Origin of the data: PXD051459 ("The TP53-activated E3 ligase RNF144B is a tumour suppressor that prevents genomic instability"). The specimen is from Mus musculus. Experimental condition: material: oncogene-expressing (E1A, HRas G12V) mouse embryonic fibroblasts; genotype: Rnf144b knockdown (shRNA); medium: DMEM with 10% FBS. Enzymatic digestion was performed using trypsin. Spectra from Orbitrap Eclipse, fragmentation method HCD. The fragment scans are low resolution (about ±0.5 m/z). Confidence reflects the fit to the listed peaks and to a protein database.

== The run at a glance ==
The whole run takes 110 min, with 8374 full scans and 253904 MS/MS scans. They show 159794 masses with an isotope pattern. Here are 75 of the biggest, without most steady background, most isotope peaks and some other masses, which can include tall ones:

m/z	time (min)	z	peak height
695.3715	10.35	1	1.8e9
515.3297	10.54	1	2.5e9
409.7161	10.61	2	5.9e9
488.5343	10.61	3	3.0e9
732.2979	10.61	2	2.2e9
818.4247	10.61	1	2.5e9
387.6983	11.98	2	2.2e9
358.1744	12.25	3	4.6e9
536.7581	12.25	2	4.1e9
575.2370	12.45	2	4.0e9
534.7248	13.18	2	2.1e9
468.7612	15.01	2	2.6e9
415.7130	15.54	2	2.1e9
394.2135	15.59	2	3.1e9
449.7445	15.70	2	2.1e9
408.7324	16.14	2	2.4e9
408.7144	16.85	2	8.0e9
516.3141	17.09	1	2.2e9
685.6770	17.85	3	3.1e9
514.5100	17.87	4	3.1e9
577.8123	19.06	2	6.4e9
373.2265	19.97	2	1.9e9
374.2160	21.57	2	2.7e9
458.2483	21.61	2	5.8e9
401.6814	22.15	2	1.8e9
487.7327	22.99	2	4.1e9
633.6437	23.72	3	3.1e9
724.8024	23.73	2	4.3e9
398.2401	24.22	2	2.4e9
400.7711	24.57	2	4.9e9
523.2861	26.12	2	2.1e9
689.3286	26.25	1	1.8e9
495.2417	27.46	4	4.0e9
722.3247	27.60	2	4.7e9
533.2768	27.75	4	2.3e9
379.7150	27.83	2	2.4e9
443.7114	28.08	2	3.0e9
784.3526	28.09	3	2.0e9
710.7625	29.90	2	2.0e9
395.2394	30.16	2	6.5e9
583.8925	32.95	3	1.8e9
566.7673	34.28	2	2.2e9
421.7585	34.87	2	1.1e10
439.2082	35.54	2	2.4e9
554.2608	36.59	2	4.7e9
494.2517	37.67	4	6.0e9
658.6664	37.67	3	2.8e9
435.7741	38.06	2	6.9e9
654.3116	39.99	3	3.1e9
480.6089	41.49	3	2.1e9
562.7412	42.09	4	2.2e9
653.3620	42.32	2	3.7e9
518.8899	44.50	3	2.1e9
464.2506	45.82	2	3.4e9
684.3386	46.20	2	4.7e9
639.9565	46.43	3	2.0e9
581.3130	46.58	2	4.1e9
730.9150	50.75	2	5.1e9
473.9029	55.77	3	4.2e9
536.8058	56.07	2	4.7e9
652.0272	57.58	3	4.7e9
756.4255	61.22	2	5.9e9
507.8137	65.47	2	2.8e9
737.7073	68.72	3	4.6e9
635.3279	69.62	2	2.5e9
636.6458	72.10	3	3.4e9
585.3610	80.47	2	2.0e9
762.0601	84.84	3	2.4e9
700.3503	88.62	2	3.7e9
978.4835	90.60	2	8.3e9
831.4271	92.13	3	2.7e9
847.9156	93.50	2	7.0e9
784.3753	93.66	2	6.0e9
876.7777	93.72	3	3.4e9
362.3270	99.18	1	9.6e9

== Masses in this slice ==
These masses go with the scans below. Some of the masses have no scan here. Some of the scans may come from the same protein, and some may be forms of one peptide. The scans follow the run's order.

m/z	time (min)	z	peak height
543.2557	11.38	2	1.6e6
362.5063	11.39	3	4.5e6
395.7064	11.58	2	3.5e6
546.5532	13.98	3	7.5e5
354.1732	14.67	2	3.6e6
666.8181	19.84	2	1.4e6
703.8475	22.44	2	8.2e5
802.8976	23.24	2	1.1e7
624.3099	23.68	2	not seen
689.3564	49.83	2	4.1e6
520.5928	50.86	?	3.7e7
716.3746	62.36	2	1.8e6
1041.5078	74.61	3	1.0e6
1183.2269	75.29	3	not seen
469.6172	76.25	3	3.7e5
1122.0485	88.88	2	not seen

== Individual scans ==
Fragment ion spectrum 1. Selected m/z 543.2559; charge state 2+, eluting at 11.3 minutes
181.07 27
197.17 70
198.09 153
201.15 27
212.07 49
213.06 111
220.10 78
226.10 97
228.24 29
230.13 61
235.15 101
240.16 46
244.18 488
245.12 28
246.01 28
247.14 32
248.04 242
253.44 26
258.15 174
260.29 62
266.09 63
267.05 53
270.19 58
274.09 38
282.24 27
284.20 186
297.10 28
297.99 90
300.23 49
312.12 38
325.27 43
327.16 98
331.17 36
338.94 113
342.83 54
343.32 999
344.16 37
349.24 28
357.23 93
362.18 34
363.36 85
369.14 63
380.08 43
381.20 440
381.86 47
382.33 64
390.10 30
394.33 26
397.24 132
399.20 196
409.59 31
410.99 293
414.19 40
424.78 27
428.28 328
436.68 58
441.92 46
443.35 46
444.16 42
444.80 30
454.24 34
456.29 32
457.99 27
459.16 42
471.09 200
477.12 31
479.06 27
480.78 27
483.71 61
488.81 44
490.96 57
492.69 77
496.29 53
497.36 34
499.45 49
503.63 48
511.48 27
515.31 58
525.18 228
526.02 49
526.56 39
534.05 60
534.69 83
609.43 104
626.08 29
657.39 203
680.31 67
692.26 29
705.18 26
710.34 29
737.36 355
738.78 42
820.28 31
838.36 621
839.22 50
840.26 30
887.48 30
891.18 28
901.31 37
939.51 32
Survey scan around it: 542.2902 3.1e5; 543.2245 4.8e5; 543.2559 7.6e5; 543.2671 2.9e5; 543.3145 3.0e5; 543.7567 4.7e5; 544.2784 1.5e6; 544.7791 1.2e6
Leading candidate: SC(cam)TGALDPHK (very strong, 99%)
Protein: tRNA (adenine(58)-N(1))-methyltransferase non-catalytic subunit TRM6 (Trmt6, Q8CE96)
Fragment ions: a(2) 220.10; b(2)-H2O 230.13; b(2) 248.04; y(2)-H2O 266.09; y(2) 284.20; b(3)-H2O 331.17; y(3) 381.20; b(5)-H2O 459.16; b(5) 477.12; y(4) 496.29; y(5) 609.43; y(6) 680.31; b(7) 705.18; y(7) 737.36; y(8) 838.36; y(8) isotope 839.22

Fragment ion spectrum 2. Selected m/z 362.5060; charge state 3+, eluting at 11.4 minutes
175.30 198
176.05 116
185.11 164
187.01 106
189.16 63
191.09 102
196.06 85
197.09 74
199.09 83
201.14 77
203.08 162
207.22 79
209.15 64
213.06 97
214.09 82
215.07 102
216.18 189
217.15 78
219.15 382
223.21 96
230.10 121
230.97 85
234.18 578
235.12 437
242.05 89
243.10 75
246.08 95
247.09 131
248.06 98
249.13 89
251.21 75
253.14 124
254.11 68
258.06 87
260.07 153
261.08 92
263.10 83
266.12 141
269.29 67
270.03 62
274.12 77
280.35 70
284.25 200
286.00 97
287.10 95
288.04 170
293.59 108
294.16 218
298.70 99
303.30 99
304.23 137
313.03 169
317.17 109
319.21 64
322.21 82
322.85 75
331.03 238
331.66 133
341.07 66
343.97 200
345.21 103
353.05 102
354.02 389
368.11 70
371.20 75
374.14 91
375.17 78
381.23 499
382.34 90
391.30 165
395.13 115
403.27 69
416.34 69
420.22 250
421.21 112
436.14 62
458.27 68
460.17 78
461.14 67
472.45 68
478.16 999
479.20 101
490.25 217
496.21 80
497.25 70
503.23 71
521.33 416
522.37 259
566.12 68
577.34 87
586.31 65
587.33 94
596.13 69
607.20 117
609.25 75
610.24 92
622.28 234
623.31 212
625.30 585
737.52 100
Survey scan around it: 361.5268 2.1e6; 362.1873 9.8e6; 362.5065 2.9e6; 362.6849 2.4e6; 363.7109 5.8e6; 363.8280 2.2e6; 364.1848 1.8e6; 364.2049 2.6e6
The same neutral mass as scan 1, in a different charge state and at about the same time. The peaks in common include that scan's y(2), y(3), y(4), y(5) and y(7).
Leading candidate: SC(cam)TGALDPHK (very strong, 99%)
Protein: tRNA (adenine(58)-N(1))-methyltransferase non-catalytic subunit TRM6 (Trmt6, Q8CE96)
Fragment ions: b(2)-H2O or b(5)-H2O 2+ 230.10; y(2) 284.25; y(3) 381.23; y(3) isotope 382.34; y(4) 496.21; y(5) 609.25; y(7) 737.52

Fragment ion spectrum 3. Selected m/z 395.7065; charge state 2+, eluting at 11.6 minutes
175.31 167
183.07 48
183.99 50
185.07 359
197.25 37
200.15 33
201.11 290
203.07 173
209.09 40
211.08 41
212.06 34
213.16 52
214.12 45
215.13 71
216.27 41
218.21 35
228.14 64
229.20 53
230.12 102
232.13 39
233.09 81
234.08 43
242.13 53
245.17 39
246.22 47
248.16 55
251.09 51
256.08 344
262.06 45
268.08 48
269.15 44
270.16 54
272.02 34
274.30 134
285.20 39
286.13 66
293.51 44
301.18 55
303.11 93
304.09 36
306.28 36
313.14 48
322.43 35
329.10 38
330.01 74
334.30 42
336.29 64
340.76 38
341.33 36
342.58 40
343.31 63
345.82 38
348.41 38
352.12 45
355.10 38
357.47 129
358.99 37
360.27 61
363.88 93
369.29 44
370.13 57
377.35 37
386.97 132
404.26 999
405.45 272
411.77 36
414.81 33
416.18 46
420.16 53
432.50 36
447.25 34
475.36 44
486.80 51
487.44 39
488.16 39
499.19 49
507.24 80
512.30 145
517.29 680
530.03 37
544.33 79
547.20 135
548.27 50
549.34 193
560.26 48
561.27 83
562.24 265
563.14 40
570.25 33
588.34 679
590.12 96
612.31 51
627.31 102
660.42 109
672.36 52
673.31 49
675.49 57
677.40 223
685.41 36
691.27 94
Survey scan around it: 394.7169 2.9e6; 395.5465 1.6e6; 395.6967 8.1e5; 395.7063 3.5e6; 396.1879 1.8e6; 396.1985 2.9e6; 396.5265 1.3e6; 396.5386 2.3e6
Leading candidate: DSAITQR (very strong, 99%)
Protein: tRNA N6-adenosine threonylcarbamoyltransferase (Osgep, Q8BWU5)
Fragment ions: b(2)-H2O 185.07; b(2) 203.07; b(3)-H2O 256.08; y(2) 303.11; precursor-H2O 2+ 386.97; y(3) 404.26; y(3) isotope 405.45; b(5) 488.16; y(4) 517.29; y(5) 588.34

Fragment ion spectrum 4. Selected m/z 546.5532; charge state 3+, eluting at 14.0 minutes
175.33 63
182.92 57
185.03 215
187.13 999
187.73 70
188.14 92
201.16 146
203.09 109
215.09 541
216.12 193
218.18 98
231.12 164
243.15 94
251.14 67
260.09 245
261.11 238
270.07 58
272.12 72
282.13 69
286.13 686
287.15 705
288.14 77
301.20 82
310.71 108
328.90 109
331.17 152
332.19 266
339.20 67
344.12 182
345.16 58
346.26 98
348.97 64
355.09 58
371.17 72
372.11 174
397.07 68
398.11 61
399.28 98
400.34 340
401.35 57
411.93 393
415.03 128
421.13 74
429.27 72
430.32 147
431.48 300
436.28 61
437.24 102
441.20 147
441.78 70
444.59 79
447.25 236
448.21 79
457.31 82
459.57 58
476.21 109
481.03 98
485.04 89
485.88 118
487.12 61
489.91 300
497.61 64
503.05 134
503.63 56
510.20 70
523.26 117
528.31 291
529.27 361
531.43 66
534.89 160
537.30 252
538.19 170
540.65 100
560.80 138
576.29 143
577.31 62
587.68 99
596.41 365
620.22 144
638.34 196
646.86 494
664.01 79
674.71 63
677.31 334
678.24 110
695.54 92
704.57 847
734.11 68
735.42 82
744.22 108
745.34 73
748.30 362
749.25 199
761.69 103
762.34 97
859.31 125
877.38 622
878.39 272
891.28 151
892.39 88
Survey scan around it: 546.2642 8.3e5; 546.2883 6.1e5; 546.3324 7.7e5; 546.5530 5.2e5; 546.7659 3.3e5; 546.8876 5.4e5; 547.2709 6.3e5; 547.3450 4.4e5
Leading candidate: N(deam)DDTADRDNPSTC(cam)R (strong, 95%)
Protein: UDP-N-acetylhexosamine pyrophosphorylase-like protein 1 (Uap1l1, Q3TW96)
Fragment ions: a(2) 203.09; b(2) 231.12; y(11) 3+ 431.48; y(3) 436.28; b(4) 447.25; b(4) isotope 448.21; y(4) 523.26; y(9) 2+ 560.80; y(10) 2+ 596.41; y(5) 620.22; y(11) 2+ 646.86; y(12) 2+ 704.57

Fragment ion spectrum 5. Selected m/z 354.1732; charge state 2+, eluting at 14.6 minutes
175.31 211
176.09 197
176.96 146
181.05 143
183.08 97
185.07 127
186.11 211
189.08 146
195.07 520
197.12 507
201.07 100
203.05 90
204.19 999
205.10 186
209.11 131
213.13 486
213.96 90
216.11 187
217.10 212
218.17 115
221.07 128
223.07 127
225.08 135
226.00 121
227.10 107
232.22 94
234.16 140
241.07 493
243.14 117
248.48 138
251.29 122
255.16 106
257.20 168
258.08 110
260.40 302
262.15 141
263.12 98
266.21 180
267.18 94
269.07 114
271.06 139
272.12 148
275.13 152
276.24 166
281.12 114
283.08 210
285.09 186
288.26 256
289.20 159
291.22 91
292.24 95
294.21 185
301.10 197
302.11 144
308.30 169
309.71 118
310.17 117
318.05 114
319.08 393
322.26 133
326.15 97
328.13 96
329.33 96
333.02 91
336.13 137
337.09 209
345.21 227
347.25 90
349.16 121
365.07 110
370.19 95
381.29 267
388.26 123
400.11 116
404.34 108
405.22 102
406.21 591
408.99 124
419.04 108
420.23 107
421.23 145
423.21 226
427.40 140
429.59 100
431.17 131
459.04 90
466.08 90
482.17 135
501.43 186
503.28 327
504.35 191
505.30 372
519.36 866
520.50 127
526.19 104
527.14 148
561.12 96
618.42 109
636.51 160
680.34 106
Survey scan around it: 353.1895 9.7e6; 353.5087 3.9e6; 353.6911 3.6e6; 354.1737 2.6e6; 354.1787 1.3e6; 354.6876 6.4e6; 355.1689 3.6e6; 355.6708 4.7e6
Leading candidate: GMLSDGK (very strong, 98%)
Protein: Peptidyl-prolyl cis-trans isomerase FKBP5 (Fkbp5, Q64378)
Fragment ions: b(2) 189.08; y(2) 204.19; y(5) 2+ 260.40; y(3) 319.08; precursor-H2O 2+ 345.21; y(4) 406.21; y(5) 519.36; y(5) isotope 520.50

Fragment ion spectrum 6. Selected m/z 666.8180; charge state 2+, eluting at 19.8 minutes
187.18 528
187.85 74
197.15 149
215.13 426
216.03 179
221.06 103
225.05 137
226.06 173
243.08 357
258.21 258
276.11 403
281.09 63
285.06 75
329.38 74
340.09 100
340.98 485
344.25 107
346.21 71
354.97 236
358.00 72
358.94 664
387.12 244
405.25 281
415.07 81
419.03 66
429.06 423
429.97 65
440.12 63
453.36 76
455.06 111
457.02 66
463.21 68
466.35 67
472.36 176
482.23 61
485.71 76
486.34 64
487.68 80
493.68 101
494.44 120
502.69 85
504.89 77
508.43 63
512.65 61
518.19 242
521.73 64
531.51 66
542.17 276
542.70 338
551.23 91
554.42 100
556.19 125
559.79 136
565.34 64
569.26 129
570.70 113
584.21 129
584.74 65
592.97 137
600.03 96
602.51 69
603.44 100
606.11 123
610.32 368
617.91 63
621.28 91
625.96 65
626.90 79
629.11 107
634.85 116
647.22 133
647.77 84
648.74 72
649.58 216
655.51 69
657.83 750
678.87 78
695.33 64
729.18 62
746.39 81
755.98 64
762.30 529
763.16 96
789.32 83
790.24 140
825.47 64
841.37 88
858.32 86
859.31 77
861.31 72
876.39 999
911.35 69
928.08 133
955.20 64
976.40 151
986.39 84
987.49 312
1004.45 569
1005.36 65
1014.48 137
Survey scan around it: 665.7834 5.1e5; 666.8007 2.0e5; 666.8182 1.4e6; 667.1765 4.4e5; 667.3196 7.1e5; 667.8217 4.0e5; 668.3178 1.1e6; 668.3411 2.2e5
Leading candidate: LTNQNDELEEK (very strong, 99%)
Protein: TATA element modulatory factor (Tmf1, B9EKI3)
Fragment ions: a(2) 187.18; b(2)-H2O 197.15; b(2) 215.13; y(2) 276.11; y(3) 405.25; b(4)-NH3 440.12; y(8) 2+ 502.69; y(4) 518.19; y(9) 2+ 559.79; y(10) 2+ 610.32; y(5) 647.22; precursor-H2O 2+ 657.83; y(6) 762.30; y(6) isotope 763.16; y(7) 876.39; b(8)-NH3 911.35; y(8)-H2O 986.39; y(8) 1004.45; y(8) isotope 1005.36

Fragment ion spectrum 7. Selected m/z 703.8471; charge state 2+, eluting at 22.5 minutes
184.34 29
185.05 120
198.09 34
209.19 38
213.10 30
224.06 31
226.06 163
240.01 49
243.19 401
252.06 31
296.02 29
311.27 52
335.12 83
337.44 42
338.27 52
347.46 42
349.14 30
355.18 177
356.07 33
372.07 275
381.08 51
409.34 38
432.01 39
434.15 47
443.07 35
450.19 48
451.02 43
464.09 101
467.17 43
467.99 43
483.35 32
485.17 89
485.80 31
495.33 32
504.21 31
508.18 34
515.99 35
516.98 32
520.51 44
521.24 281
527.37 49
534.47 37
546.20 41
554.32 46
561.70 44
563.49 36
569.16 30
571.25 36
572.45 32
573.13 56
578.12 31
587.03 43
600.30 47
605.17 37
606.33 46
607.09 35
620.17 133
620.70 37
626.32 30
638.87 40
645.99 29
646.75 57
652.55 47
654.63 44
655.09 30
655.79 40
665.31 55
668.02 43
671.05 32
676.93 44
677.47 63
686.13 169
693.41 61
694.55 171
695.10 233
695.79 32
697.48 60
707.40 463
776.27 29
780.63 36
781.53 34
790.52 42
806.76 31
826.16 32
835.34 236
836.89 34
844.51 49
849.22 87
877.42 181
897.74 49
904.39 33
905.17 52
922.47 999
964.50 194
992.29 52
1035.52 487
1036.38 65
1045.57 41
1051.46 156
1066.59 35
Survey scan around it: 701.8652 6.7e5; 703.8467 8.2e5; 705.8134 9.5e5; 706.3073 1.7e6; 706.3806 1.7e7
Leading candidate: NQELSQSVSSTAR (very strong, 99%)
Protein: TATA element modulatory factor (Tmf1, B9EKI3)
Fragment ions: b(2)-NH3 226.06; b(2) 243.19; b(3)-NH3 355.18; b(3)-NH3 isotope 356.07; b(3) 372.07; y(4) 434.15; b(4)-H2O 467.17; b(4) 485.17; y(5) 521.24; b(5)-H2O 554.32; y(6) 620.17; precursor-H2O 2+ 695.10; y(7) 707.40; y(8) 835.34; y(9)-H2O 904.39; y(9) 922.47; y(10) 1035.52; y(10) isotope 1036.38

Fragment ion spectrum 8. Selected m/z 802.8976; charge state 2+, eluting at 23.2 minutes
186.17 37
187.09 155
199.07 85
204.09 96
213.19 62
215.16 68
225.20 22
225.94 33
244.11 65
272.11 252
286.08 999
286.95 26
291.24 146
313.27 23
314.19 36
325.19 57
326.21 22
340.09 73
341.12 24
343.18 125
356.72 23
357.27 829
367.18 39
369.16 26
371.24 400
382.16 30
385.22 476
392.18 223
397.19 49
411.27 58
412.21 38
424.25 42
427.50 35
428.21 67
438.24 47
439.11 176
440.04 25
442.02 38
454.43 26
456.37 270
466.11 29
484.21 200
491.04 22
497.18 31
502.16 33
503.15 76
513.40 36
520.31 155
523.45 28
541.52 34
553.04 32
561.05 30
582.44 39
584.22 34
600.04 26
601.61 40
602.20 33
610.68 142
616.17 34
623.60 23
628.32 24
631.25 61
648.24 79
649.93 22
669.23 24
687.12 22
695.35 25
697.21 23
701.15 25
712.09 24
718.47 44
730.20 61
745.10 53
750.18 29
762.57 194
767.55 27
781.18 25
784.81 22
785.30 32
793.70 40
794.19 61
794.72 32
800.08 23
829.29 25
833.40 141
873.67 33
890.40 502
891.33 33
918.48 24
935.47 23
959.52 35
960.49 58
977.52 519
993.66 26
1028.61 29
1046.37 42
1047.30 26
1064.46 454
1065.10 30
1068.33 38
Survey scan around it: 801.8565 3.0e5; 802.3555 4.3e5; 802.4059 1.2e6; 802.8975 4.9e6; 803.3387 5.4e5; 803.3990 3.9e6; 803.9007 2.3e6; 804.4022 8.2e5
Leading candidate: IGDVVGSSGANQQTSGK (very strong, 99%)
Protein: Phospholipase A-2-activating protein (Plaa, P27612)
Fragment ions: y(2)-NH3 187.09; y(2) 204.09; b(3) 286.08; y(3) 291.24; a(4) 357.27; b(4)-H2O 367.18; b(4) 385.22; y(4) 392.18; a(5) 456.37; b(5) 484.21; y(5) 520.31; y(13) 2+ 610.68; b(7) 628.32; y(6)-NH3 631.25; y(6) 648.24; y(8) 833.40; y(9) 890.40; y(9) isotope 891.33; y(10)-H2O 959.52; y(10) 977.52; y(11) 1064.46

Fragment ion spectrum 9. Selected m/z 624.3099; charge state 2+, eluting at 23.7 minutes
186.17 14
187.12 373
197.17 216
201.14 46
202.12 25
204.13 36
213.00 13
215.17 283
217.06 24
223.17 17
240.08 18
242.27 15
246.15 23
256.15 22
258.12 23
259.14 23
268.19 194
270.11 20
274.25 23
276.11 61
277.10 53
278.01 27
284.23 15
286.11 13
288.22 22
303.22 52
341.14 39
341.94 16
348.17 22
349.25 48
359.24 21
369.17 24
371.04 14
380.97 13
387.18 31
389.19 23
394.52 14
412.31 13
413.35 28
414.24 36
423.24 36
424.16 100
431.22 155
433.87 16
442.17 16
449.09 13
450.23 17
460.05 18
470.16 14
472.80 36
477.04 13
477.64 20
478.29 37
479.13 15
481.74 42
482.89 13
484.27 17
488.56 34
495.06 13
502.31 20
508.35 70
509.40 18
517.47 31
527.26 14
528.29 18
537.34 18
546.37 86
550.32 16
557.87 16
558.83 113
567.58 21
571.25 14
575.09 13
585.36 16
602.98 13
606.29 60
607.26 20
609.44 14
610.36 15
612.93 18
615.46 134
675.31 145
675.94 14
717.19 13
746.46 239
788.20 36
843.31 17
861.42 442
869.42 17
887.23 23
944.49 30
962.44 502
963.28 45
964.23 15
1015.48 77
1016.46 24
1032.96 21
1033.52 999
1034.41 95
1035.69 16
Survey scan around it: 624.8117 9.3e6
Leading candidate: ITATDAEDQGVK (very strong, 99%)
Protein: Ran-binding protein 3 (Ranbp3, Q9CT10)
Fragment ions: a(2) 187.12; b(2)-H2O 197.17; b(2) 215.17; y(2) 246.15; a(3) 258.12; b(3)-H2O 268.19; y(3) 303.22; a(4) 359.24; b(4)-H2O 369.17; b(4) 387.18; y(4)-H2O 413.35; y(4)-NH3 414.24; y(4) 431.22; y(9) 2+ 481.74; y(5) 546.37; y(11)-H2O 2+ 558.83; precursor-H2O 2+ 615.46; y(6) 675.31; y(7) 746.46; y(8) 861.42; y(9)-H2O 944.49; y(9) 962.44; y(9) isotope 963.28; y(10)-H2O 1015.48; y(10) 1033.52; y(10) isotope 1034.41

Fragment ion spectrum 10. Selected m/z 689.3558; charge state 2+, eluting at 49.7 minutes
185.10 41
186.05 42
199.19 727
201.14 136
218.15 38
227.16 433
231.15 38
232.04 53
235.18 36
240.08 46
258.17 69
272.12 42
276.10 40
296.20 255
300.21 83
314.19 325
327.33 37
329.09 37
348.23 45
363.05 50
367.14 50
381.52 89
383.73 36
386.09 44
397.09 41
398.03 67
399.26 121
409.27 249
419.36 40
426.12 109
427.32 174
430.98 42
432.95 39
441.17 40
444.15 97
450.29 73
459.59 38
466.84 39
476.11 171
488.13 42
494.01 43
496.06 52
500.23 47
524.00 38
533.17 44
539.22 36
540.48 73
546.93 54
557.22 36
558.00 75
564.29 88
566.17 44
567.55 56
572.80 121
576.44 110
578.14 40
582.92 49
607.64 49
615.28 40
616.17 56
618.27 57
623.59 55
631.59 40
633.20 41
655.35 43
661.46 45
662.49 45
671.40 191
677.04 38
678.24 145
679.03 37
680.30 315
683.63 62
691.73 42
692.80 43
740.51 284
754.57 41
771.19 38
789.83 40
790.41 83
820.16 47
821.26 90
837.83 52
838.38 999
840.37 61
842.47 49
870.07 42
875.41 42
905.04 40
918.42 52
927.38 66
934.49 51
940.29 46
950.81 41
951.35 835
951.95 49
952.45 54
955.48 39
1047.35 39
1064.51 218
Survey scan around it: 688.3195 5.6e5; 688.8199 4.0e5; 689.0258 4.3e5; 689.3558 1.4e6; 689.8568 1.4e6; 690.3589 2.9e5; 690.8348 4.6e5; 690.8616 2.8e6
Leading candidate: ILSLIC(cam)NNSSEK (very strong, 99%)
Protein: Phospholipase A-2-activating protein (Plaa, P27612)
Fragment ions: a(2) 199.19; b(2) 227.16; y(2)-H2O 258.17; y(2) 276.10; b(3)-H2O 296.20; b(3) 314.19; a(4) 399.26; b(4)-H2O 409.27; b(4) 427.32; y(4) 450.29; y(8) 2+ 476.11; y(5) 564.29; y(10) 2+ 576.44; y(6) 678.24; precursor-H2O 2+ 680.30; y(7)-NH3 821.26; y(7) 838.38; y(8) 951.35; y(9) 1064.51

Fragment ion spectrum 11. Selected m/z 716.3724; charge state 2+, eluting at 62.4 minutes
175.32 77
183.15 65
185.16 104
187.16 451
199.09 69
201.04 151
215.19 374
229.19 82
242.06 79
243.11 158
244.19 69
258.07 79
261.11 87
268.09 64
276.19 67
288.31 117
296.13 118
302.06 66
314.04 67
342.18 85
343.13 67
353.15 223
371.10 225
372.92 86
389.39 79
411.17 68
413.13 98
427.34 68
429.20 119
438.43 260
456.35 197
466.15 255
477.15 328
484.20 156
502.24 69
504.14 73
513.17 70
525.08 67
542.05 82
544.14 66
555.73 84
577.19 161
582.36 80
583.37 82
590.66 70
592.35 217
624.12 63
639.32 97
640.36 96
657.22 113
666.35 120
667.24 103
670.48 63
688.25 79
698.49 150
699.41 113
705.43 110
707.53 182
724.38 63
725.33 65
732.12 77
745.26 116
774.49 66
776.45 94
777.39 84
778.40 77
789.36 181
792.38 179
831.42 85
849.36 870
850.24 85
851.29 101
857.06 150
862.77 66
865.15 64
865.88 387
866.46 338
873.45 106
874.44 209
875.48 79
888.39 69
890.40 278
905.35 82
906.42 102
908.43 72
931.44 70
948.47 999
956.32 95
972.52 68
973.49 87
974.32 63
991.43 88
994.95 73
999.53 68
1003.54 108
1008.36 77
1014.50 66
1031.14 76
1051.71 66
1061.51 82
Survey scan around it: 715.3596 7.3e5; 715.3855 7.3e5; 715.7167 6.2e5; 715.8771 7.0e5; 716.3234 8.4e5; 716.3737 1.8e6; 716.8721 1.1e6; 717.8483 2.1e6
Leading candidate: ELAGIVGSLN(deam)SENK (very strong, 98%)
Protein: THUMP domain-containing protein 1 (Thumpd1, Q99J36)
Fragment ions: a(2) 215.19; b(2) 243.11; y(2) 261.11; b(3)-H2O 296.13; b(3) 314.04; b(4)-H2O 353.15; b(4) 371.10; a(5) 456.35; b(5)-H2O 466.15; y(4) 477.15; b(5) 484.20; b(6) 583.37; y(5) 592.35; y(6)-NH3 688.25; y(6) 705.43; precursor-H2O 2+ 707.53; y(7) 792.38; y(8) 849.36; y(8) isotope 850.24; y(9)-NH3 931.44; y(9) 948.47; a(11) 1014.50; y(10) 1061.51

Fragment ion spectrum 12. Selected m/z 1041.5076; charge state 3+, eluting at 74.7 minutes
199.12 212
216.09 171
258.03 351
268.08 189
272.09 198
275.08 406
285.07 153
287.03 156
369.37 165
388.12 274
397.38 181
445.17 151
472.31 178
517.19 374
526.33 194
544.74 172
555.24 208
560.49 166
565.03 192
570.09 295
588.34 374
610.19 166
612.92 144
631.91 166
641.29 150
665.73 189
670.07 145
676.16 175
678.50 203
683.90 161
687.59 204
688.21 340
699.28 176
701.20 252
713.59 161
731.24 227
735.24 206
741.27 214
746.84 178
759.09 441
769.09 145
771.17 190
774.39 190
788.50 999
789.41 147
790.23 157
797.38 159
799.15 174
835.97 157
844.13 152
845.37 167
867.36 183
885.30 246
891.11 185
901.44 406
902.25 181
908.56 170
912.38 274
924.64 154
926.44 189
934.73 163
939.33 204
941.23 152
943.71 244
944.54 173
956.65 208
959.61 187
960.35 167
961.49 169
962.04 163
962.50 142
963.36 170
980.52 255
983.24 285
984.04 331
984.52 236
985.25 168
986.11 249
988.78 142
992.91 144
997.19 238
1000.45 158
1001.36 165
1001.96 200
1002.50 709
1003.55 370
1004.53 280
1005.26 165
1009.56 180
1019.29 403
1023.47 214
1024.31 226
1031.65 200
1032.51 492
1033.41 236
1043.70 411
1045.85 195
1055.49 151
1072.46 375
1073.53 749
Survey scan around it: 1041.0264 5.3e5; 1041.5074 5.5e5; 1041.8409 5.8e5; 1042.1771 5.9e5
Leading candidate: LPSSSTWGQQSNTATC(cam)QSQATLSLAEIQK (strong, 90%)
Protein: GRB10-interacting GYF protein 2 (Gigyf2, Q6Y7W8)
Fragment ions: y(2) 275.08; y(3) 388.12; y(4) 517.19; b(6)-H2O 555.24; y(5) 588.34; b(7)-H2O 741.27; y(7) 788.50; y(7) isotope 789.41; y(8) 901.44; y(8) isotope 902.25; b(18) 2+ 961.49; y(9)-H2O 984.52; y(9) 1002.50; y(9) isotope 1003.55; y(10)-H2O or b(10)-NH3 1055.49; b(10) 1072.46; y(10) 1073.53

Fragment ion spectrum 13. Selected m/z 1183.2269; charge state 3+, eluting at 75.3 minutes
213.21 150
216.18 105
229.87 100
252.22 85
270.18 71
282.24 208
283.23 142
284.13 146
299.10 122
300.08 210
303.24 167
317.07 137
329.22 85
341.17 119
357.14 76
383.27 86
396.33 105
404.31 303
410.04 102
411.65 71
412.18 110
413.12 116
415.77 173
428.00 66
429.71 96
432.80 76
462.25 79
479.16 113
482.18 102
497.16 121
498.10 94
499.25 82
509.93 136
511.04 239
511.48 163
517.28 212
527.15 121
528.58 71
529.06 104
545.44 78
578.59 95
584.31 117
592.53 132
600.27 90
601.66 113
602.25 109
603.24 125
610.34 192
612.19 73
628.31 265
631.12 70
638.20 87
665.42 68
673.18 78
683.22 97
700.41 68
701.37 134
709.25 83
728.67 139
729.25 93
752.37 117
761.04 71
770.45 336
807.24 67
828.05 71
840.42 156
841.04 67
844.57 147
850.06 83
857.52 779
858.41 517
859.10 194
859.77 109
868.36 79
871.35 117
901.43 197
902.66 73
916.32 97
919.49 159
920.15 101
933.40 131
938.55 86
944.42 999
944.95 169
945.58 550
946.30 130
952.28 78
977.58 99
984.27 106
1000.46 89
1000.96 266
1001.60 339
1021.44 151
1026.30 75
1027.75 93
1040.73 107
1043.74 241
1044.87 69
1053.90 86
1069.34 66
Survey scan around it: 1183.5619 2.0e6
Leading candidate: VLSQTVPSSGTN(deam)GVSMPADC(cam)TGPATSVSPENLTQR via the M+1 peak (strong, 85%)
Protein: Ran-binding protein 3 (Ranbp3, Q9CT10)
Fragment ions: b(2) 213.21; b(3)-H2O 282.24; y(2) 303.24; y(3) 404.31; y(4) 517.28; b(6) 628.31; y(13) 2+ 700.41; y(7) 857.52; y(7) isotope 858.41; b(10)-H2O 938.55; y(8) 944.42; y(19) 2+ 1000.96; y(9) 1043.74; y(9) isotope 1044.87

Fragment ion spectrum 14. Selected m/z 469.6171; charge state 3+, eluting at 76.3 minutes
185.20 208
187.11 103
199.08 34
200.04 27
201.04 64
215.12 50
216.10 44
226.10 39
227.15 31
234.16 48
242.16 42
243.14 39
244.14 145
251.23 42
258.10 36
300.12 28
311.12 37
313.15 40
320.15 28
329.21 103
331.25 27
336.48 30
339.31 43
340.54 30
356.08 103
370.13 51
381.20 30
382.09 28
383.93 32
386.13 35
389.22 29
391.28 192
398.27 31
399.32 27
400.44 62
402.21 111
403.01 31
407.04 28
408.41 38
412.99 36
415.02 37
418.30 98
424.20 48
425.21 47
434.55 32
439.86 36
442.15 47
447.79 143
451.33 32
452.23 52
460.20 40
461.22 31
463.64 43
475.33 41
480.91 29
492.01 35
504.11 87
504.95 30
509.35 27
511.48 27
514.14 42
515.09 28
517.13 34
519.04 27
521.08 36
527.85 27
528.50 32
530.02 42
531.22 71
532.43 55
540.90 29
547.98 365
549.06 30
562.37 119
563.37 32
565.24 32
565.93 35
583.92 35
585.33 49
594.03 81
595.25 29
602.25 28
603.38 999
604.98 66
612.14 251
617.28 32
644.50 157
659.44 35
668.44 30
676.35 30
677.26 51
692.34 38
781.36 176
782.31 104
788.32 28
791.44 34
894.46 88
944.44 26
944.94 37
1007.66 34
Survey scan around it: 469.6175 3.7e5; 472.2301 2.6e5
Leading candidate: ALQSLLHLLSSPK (very strong, 99%)
Protein: Importin subunit alpha-5 (Kpna1, Q60960)
Fragment ions: b(2) 185.20; y(2) 244.14; y(3) 331.25; y(7) 2+ 391.28; y(4) 418.30; y(8) 2+ 447.79; y(9) 2+ 504.11; y(10) 2+ 547.98; y(11) 2+ 612.14; y(6) 644.50; y(7) 781.36; y(7) isotope 782.31; y(8) 894.46; y(9) 1007.66

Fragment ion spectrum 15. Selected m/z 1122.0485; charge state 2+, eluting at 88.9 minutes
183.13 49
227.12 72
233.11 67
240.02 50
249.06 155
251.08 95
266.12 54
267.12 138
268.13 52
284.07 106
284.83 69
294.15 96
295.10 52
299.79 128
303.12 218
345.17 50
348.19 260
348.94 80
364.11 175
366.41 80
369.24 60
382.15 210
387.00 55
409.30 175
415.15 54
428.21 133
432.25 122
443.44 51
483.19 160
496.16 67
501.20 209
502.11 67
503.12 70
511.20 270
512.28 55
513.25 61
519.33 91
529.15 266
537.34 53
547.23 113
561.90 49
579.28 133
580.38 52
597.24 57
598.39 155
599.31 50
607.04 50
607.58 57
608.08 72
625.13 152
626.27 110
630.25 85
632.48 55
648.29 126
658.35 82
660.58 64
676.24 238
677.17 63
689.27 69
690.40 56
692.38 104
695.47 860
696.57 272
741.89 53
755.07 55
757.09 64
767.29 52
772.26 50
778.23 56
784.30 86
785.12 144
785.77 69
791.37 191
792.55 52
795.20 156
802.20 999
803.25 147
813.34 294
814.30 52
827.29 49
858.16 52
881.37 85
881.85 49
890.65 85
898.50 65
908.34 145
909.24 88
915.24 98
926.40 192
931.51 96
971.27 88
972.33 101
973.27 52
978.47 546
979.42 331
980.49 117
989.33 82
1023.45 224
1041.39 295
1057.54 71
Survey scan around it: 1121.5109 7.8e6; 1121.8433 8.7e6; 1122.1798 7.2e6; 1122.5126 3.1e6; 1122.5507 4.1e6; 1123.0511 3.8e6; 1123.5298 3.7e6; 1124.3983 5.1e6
Leading candidate: EHDFFHLDPTNVVLFEQR (very strong, 99%)
Protein: UDP-N-acetylhexosamine pyrophosphorylase-like protein 1 (Uap1l1, Q3TW96)
Fragment ions: b(2)-H2O 249.06; b(2) 267.12; y(2) 303.12; b(3)-H2O 364.11; b(3) 382.15; y(3)-NH3 415.15; y(3) 432.25; a(4) 501.20; b(4)-H2O 511.20; b(4)-H2O isotope 512.28; b(4) 529.15; y(4) 579.28; y(4) isotope 580.38; a(5) 648.29; b(5) 676.24; b(5) isotope 677.17; y(5) 692.38; y(6) 791.37; y(6) isotope 792.55; b(6)-H2O 795.20; b(6) 813.34; b(6) isotope 814.30; b(7)-H2O 908.34; b(7)-H2O isotope 909.24; b(7) 926.40; y(15) 2+ 931.51; b(8)-H2O 1023.45; b(8) 1041.39; y(17) 2+ 1057.54

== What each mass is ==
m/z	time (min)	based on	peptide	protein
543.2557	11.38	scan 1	SC(cam)TGALDPHK	Trmt6
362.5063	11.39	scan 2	SC(cam)TGALDPHK	Trmt6
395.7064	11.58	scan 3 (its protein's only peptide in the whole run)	DSAITQR	Osgep (rests on one peptide)
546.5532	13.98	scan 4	N(deam)DDTADRDNPSTC(cam)R	Uap1l1
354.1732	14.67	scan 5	GMLSDGK	Fkbp5
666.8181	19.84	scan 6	LTNQNDELEEK	Tmf1
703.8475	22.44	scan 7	NQELSQSVSSTAR	Tmf1
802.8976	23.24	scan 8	IGDVVGSSGANQQTSGK	Plaa
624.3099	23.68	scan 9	ITATDAEDQGVK	Ranbp3
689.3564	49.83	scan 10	ILSLIC(cam)NNSSEK	Plaa
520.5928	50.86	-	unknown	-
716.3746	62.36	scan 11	ELAGIVGSLN(deam)SENK	Thumpd1
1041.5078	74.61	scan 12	LPSSSTWGQQSNTATC(cam)QSQATLSLAEIQK	Gigyf2
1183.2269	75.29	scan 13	VLSQTVPSSGTN(deam)GVSMPADC(cam)TGPATSVSPENLTQR via the M+1 peak	Ranbp3
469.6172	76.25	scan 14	ALQSLLHLLSSPK	Kpna1
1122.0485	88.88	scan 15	EHDFFHLDPTNVVLFEQR	Uap1l1

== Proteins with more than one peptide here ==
- Scans 4 and 15: 2 peptides of UDP-N-acetylhexosamine pyrophosphorylase-like protein 1 (Uap1l1, Q3TW96). These scans cover residues 183-200 and 411-424 of its 507 residues.
- Scans 6 and 7: 2 peptides of TATA element modulatory factor (Tmf1, B9EKI3). These scans cover residues 755-767 and 1022-1032 of its 1091 residues.
- Scans 8 and 10: 2 peptides of Phospholipase A-2-activating protein (Plaa, P27612). These scans cover residues 377-393 and 579-590 of its 794 residues.
- Scans 9 and 13: 2 peptides of Ran-binding protein 3 (Ranbp3, Q9CT10). These scans cover residues 111-145 and 399-410 of its 491 residues.